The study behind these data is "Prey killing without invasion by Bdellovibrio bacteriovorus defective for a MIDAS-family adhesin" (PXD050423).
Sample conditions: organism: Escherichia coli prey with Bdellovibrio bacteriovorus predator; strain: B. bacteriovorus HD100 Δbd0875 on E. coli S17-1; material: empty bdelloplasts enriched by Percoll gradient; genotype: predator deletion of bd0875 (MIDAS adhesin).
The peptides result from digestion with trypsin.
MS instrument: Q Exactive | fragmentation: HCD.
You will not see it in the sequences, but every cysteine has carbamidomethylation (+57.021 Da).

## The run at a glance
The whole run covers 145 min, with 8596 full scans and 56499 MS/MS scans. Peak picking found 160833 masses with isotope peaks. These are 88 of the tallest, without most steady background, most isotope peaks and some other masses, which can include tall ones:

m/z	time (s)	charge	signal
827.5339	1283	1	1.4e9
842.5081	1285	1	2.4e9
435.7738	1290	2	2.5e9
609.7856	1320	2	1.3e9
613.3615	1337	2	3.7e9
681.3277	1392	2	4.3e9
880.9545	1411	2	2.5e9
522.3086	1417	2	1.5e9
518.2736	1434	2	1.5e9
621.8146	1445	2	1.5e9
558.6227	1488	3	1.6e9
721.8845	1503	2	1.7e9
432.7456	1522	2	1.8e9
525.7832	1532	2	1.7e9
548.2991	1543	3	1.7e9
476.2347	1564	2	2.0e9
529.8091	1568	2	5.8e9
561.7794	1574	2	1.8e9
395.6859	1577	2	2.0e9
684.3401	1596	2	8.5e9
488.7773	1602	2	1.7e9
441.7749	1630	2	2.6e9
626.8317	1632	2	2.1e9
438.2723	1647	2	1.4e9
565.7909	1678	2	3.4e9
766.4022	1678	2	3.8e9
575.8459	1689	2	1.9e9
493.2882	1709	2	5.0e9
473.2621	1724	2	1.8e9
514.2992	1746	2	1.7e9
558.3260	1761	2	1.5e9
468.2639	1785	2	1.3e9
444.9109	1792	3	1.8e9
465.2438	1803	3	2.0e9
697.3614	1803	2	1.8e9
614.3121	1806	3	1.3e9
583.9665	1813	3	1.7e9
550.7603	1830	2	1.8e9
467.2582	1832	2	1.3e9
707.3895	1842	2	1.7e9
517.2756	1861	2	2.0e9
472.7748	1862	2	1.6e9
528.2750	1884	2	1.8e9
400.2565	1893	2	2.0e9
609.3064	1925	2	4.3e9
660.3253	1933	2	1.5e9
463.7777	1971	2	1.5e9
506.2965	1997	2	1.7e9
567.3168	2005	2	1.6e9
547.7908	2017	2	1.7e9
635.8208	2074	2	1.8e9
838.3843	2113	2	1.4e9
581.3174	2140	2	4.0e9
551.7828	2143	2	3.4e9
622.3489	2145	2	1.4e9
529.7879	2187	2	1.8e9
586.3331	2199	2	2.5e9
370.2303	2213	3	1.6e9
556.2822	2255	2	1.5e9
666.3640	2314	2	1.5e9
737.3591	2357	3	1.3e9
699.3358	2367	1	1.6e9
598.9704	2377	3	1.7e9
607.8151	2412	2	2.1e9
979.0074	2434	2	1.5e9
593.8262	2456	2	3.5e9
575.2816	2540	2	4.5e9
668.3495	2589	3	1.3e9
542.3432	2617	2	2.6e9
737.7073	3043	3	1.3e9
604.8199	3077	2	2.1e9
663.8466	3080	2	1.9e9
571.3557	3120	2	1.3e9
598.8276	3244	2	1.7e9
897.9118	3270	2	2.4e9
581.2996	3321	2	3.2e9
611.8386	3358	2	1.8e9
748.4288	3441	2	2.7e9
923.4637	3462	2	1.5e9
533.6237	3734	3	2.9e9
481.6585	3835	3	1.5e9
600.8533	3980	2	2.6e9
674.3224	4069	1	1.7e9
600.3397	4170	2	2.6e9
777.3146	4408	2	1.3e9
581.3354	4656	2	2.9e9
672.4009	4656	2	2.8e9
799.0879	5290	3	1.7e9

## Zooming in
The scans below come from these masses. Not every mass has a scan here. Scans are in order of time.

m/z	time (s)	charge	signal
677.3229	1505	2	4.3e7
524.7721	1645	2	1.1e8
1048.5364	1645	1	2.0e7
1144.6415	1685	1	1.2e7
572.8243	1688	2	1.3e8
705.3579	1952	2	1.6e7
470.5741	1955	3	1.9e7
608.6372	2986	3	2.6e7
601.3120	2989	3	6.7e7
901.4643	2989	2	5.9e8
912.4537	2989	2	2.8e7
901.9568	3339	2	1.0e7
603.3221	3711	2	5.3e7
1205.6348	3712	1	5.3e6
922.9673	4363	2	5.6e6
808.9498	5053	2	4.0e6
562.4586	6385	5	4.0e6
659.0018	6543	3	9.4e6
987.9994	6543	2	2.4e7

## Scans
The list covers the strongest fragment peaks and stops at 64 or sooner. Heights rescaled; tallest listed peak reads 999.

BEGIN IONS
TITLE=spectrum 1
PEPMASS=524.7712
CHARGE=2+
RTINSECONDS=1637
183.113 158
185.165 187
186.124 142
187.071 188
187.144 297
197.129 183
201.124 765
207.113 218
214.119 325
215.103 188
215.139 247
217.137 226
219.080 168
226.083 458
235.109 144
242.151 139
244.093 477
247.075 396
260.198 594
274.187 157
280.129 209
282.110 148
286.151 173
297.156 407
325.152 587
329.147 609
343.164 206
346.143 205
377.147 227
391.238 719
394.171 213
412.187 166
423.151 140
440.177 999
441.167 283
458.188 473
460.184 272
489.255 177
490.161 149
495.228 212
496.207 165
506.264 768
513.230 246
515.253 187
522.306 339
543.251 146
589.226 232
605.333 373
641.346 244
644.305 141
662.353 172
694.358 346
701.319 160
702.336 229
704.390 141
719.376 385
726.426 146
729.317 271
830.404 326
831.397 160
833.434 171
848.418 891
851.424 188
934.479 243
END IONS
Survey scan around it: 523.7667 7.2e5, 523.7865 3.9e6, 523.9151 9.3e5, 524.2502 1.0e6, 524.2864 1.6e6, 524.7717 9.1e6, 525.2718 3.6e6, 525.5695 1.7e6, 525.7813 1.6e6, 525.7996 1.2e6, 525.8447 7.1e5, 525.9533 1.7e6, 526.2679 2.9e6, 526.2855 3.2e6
Peak annotations:
- 260.20: y2 +LK
- 391.24: y3 +M
- 506.26: y4 +D
- 605.33: y5 +V
- 719.38: y6 +N
- 848.42: y7 +E
- 201.12: b2 +SI
- 830.40: y7-H2O
- 831.40: y7-NH3
- 183.11: b2-H2O
- 325.15: internal ENV-H2O
- 329.15: internal NVD
- 343.16: internal ENV
- 346.14: internal VDM
- 458.19: internal ENVD
- 460.18: internal NVDM
Leading candidate: SIENVDMLK
Chance of being right: 99%

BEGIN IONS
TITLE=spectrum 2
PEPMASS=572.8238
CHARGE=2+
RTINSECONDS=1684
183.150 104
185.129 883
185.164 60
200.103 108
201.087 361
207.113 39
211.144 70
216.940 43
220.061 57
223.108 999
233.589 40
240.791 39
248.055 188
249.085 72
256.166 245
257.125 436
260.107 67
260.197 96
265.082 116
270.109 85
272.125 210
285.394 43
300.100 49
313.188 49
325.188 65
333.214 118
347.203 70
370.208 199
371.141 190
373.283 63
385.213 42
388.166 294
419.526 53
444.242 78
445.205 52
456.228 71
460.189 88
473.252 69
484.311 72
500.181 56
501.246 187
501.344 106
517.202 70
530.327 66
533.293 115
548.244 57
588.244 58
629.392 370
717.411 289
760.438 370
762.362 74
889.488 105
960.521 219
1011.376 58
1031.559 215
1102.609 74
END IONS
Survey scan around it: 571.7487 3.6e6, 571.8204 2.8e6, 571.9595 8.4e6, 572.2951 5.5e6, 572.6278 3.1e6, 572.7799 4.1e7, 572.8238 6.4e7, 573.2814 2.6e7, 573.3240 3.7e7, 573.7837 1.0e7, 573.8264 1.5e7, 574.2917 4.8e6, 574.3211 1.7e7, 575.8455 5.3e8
Peak annotations:
- 260.20: y2 +IK
- 373.28: y3 +I
- 501.34: y4 +Q
- 629.39: y6 +GA
- 760.44: y7 +M
- 889.49: y8 +E
- 960.52: y9 +A
- 1031.56: y10 +A
- 185.13: b2 +IA
- 256.17: b3 +A
- 385.21: b4 +E
- 484.31: y4-NH3
- 257.13: internal GAQ
- 260.11: internal MGA
- 272.13: internal AAE
- 313.19: internal AQI
- 370.21: internal GAQI
- 388.17: internal MGAQ
Leading candidate: IAAEMGAQIIK
Chance of being right: 99%

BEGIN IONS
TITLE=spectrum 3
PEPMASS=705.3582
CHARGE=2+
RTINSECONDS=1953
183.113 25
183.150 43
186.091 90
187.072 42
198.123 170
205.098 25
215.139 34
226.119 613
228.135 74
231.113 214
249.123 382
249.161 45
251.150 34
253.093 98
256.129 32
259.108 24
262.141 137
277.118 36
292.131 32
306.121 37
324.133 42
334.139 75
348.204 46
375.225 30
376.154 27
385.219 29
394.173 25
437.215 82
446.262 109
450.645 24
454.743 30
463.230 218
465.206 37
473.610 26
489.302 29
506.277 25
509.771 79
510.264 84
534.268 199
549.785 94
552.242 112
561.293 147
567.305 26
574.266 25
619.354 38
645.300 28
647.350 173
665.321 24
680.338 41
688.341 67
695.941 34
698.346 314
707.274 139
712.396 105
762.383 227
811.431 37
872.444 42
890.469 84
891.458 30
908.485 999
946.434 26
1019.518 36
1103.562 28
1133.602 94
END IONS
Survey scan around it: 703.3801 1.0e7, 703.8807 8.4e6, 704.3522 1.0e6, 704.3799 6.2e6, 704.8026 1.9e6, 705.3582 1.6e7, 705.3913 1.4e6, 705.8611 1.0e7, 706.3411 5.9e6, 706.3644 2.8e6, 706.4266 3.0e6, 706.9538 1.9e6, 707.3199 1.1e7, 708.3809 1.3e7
Peak annotations:
- 262.14: y2 +DK
- 375.23: y3 +L
- 446.26: y4 +A
- 561.29: y5 +D
- 698.35: y6 +H
- 811.43: y7 +L
- 908.49: y8 +P
- 454.74: y8++
- 1133.60: y10 +PQ
- 567.31: y10++
- 277.12: b2 +EF
- 680.34: y6-H2O
- 890.47: y8-H2O
- 891.46: y8-NH3
- 1019.52: y9-NH3
- 509.77: y9-H2O++
- 510.26: y9-NH3++
- 259.11: b2-H2O
- 946.43: b8-H2O
- 249.12: a2
- 187.07: internal DA
- 198.12: internal PQ-CO
- 226.12: internal PQ
- 251.15: internal LH
- 253.09: internal HD
- 324.13: internal HDA
- 348.20: internal PLH
- 437.22: internal LHDA
- 463.23: internal PLHD
- 534.27: internal PLHDA
- 647.35: internal PLHDAL
- 688.34: internal PQPLHD
Leading candidate: EFPQPLHDALDK
Chance of being right: 99%

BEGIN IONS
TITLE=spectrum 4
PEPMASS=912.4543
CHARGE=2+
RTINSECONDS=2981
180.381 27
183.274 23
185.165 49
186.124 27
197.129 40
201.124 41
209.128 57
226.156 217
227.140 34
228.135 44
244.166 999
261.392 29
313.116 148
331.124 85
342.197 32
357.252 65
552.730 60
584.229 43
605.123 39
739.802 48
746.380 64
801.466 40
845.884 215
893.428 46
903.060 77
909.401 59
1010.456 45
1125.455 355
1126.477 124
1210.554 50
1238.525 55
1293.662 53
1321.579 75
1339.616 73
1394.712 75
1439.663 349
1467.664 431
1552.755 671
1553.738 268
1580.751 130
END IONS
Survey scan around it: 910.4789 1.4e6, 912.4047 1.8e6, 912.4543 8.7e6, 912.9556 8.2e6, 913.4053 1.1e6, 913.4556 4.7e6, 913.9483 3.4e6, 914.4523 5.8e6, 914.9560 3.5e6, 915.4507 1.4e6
Peak annotations:
- 244.17: y2 +PK
- 357.25: y3 +I
- 1293.66: y11
- 1394.71: y12 +T
- 331.12: b4
- 909.40: b9
- 1010.46: b10 +T
- 1125.46: b11 +D
- 1339.62: b13 +LT
- 1467.66: b14 +Q
- 1580.75: b15 +I
- 226.16: y2-H2O
- 227.14: y2-NH3
- 313.12: b4-H2O
- 1321.58: b13-H2O
- 1439.66: a14
- 1552.76: a15
- 201.12: internal TV
- 228.14: internal LN
Leading candidate: GGDTVTLNETDLTQIPK, carrying a sodium ion in place of a proton (+21.982 Da) at an undetermined site
Chance of being right: 90%

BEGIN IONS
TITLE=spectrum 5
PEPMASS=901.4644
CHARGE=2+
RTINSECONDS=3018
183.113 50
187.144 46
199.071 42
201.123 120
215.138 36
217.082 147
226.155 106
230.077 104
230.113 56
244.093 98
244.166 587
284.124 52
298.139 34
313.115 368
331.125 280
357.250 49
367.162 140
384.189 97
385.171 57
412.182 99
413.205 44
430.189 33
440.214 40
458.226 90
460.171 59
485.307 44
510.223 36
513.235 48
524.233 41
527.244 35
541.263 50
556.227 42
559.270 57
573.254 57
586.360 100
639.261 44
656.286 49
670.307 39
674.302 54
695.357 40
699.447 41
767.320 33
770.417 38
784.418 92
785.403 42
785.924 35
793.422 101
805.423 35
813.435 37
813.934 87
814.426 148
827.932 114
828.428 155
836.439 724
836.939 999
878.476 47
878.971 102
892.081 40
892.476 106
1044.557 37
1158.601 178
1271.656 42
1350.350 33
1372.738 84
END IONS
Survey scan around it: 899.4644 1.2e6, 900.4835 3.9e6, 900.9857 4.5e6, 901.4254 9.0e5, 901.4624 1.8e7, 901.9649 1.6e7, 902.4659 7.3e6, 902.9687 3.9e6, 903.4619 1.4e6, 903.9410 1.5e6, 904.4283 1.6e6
Against scan 4, this peptide measures about 21.98 Da lighter. Shared peaks include that scan's b4, y2 and y3. Moved by the same mass: that scan's y12 to 1372.74.
Peak annotations:
- 244.17: y2 +PK
- 357.25: y3 +I
- 485.31: y4 +Q
- 586.36: y5 +T
- 699.45: y6 +L
- 1044.56: y9 +ETD
- 1158.60: y10 +N
- 1372.74: y12 +TL
- 230.08: b3 +GGD
- 331.13: b4 +T
- 430.19: b5 +V
- 226.16: y2-H2O
- 313.12: b4-H2O
- 412.18: b5-H2O
- 513.24: b6-H2O
- 458.23: internal TLNE
- 460.17: internal NETD
Leading candidate: GGDTVTLNETDLTQIPK
Chance of being right: 99%

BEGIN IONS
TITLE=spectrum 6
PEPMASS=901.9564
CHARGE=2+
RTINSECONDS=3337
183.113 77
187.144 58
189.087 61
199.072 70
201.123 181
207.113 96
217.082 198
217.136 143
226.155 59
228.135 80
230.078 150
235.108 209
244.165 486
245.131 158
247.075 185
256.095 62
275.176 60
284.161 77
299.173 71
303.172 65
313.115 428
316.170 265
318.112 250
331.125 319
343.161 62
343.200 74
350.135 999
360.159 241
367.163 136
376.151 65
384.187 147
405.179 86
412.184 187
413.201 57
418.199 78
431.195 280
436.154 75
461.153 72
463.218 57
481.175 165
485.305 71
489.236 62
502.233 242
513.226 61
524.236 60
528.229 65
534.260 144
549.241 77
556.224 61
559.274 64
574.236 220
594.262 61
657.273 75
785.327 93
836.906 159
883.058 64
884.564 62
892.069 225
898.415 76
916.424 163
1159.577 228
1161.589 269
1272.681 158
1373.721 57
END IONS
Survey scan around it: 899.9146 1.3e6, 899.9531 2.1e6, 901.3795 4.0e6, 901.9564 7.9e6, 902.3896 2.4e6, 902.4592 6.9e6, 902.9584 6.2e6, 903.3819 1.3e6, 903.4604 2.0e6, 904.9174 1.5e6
Against scan 5, the neutral mass is about 0.98 Da heavier. Recurring here: scan 5's b3, b4, y2 and y4. Shifted by that mass: that scan's y10 to 1159.58, y12 to 1373.72.
Peak annotations:
- 244.17: y2 +PK
- 485.31: y4 +QI
- 1159.58: y10
- 1272.68: y11 +L
- 1373.72: y12 +T
- 230.08: b3 +GGD
- 331.13: b4 +T
- 226.16: y2-H2O
- 313.12: b4-H2O
- 412.18: b5-H2O
- 513.23: b6-H2O
- 343.20: internal LTQ
- 461.15: internal N[Deamidated]ETD
Leading candidate: GGDTVTLN[Deamidated]ETDLTQIPK
Chance of being right: 80%

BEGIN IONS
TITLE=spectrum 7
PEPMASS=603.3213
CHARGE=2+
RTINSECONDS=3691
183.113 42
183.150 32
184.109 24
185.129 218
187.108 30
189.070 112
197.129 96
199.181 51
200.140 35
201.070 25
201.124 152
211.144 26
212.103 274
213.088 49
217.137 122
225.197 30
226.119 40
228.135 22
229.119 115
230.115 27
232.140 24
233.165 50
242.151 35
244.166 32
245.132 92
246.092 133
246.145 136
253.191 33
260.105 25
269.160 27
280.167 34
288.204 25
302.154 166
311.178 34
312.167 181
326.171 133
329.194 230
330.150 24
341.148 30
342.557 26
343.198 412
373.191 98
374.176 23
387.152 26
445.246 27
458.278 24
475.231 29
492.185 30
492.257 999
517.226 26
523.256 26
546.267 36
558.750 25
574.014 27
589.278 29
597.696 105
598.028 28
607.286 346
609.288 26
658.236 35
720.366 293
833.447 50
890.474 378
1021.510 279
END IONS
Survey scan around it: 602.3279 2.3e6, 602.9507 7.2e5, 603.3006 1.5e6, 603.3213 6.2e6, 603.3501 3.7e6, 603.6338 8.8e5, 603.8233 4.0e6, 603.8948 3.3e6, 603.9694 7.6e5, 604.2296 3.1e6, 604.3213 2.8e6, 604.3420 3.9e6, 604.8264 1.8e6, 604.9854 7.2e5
Peak annotations:
- 232.14: y2 +GR
- 329.19: y3 +P
- 492.26: y4 +Y
- 607.29: y5 +D
- 720.37: y6 +I
- 833.45: y7 +L
- 890.47: y8 +G
- 1021.51: y9 +M
- 185.13: b2 +AI
- 373.19: b4 +MG
- 312.17: y3-NH3
- 475.23: y4-NH3
- 589.28: y5-H2O
- 189.07: internal MG
- 201.12: internal ID-CO
- 217.14: internal IM-CO
- 229.12: internal ID
- 245.13: internal IM
- 302.15: internal IMG
Leading candidate: AIMGLIDYPGR
Chance of being right: 99%

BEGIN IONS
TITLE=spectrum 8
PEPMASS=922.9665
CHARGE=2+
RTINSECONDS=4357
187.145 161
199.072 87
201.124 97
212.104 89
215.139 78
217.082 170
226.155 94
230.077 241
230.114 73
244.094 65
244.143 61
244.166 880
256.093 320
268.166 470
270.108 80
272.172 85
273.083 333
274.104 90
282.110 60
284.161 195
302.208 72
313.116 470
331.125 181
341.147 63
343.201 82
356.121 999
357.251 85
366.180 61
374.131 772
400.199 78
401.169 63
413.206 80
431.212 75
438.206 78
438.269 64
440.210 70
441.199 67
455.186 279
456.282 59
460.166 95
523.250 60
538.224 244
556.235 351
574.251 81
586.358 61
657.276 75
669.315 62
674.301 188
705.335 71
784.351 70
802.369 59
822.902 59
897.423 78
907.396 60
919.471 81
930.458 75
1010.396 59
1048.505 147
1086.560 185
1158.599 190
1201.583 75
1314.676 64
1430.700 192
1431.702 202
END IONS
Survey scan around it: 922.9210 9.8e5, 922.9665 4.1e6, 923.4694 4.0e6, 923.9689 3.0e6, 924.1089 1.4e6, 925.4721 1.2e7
Peak annotations:
- 244.17: y2 +PK
- 357.25: y3 +I
- 586.36: y5 +TQ
- 1158.60: y10
- 273.08: b3 +[Carbamyl]-GGD
- 374.13: b4 +T
- 574.25: b6 +VT
- 226.16: y2-H2O
- 356.12: b4-H2O
- 455.19: b5-H2O
- 556.24: b6-H2O
- 669.32: b7-H2O
- 784.35: b8-NH3
- 187.15: internal TL-CO
- 199.07: internal DT-H2O
- 201.12: internal TV
- 212.10: internal TQ-H2O
- 215.14: internal TL
- 217.08: internal DT
- 230.11: internal TQ
- 244.09: internal NE
- 256.09: internal GDT-H2O
- 274.10: internal GDT
- 343.20: internal LTQ
- 431.21: internal TDLT
- 456.28: internal LTQI
- 460.17: internal NETD
Leading candidate: [Carbamyl]-GGDTVTLNETDLTQIPK
Chance of being right: 40%

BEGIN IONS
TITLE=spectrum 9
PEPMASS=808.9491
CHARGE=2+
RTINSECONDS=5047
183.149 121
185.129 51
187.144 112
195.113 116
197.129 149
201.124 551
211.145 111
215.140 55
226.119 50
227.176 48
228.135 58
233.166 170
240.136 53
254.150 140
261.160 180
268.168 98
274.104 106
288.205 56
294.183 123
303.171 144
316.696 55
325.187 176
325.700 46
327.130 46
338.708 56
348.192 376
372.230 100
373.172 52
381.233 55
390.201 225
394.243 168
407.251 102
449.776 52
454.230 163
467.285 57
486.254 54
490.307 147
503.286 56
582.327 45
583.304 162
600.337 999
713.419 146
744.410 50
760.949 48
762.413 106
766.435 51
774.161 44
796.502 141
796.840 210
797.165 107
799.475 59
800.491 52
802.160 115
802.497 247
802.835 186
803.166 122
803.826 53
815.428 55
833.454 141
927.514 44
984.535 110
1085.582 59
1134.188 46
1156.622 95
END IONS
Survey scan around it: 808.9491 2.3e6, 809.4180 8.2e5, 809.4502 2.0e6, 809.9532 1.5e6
Peak annotations:
- 390.20: y3 +NEK
- 503.29: y4 +L
- 600.34: y5 +P
- 713.42: y6 +L
- 927.51: y8 +DV
- 984.54: y9 +G
- 1085.58: y10 +T
- 1156.62: y11 +A
- 201.12: b2 +SL
- 348.19: b3 +F
- 373.17: y3-NH3
- 486.25: y4-NH3
- 582.33: y5-H2O
- 583.30: y5-NH3
- 274.10: internal TGD
- 325.19: internal PLN
- 454.23: internal PLNE
Leading candidate: SLFLATGDVLPLNEK
Chance of being right: 99%

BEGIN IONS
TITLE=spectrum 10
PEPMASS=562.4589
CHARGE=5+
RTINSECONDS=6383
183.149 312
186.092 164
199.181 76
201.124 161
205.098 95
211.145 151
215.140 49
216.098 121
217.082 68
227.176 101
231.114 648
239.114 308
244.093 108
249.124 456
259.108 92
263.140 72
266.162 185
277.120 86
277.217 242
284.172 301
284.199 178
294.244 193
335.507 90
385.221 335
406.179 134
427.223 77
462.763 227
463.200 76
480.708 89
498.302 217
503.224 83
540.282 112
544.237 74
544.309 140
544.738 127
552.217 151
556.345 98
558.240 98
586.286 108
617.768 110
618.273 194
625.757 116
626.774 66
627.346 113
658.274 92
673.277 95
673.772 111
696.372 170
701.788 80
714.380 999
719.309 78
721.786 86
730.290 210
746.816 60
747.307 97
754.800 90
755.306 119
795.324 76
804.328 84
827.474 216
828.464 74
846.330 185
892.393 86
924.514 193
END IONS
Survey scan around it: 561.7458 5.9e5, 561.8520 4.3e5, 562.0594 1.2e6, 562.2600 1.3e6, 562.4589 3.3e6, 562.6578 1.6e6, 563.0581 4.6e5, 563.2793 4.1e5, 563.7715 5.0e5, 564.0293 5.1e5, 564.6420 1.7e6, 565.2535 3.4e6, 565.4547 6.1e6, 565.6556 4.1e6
Peak annotations: none
Leading candidate: no peptide assigned

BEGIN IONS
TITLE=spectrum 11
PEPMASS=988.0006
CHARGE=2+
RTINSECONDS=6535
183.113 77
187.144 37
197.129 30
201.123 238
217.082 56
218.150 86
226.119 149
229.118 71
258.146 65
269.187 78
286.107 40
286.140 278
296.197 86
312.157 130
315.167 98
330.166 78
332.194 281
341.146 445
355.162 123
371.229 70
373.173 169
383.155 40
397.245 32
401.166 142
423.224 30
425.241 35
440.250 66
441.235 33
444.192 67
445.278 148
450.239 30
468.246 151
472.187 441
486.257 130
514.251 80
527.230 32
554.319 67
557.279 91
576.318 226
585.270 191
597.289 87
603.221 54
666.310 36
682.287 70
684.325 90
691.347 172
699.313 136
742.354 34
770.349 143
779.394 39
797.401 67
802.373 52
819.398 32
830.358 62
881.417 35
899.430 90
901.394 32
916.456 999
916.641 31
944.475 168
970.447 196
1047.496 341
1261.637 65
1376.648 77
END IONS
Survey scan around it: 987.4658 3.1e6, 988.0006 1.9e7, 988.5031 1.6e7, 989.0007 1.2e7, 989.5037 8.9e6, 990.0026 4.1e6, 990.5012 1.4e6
Peak annotations:
- 218.15: y2 +AK
- 332.19: y3 +N
- 445.28: y4 +I
- 576.32: y5 +M
- 691.35: y6 +D
- 819.40: y7 +Q
- 916.46: y8 +P
- 1047.50: y9 +M
- 1261.64: y11 +TL
- 1376.65: y12 +D
- 201.12: b2 +LS
- 371.23: b4 +LG
- 486.26: b5 +D
- 315.17: y3-NH3
- 802.37: y7-NH3
- 899.43: y8-NH3
- 183.11: b2-H2O
- 296.20: b3-H2O
- 468.25: b5-H2O
- 797.40: b8-H2O
- 217.08: internal DT
- 226.12: internal PQ
- 229.12: internal DL
- 258.15: internal SLG
- 286.14: internal LGD
- 312.16: internal LDT-H2O
- 330.17: internal LDT
- 341.15: internal PQD
- 373.17: internal SLGD
- 401.17: internal GDLD
- 472.19: internal MPQD
- 585.27: internal PQDMI
- 699.31: internal PQDMIN
Leading candidate: LSLGDLDTLMPQDMINAK
Chance of being right: 99%

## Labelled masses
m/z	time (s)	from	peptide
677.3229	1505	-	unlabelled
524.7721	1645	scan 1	SIENVDMLK
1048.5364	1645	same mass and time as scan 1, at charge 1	SIENVDMLK
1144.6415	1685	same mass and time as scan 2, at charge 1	IAAEMGAQIIK
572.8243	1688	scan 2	IAAEMGAQIIK
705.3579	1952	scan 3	EFPQPLHDALDK
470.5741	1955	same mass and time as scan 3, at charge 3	EFPQPLHDALDK
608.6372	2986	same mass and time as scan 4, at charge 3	GGDTVTLNETDLTQIPK plus a sodium ion in place of a proton (+21.982 Da), site not determined
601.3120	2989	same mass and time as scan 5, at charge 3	GGDTVTLNETDLTQIPK
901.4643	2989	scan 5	GGDTVTLNETDLTQIPK
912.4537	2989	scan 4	GGDTVTLNETDLTQIPK with a sodium ion in place of a proton (+21.982 Da); the site is not settled
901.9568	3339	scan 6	GGDTVTLN[Deamidated]ETDLTQIPK (uncertain)
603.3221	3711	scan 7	AIMGLIDYPGR
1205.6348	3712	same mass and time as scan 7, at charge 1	AIMGLIDYPGR
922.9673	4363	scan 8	[Carbamyl]-GGDTVTLNETDLTQIPK (only a guess)
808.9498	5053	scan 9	SLFLATGDVLPLNEK
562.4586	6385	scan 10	unlabelled
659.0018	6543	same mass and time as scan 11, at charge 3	LSLGDLDTLMPQDMINAK
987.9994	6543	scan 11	LSLGDLDTLMPQDMINAK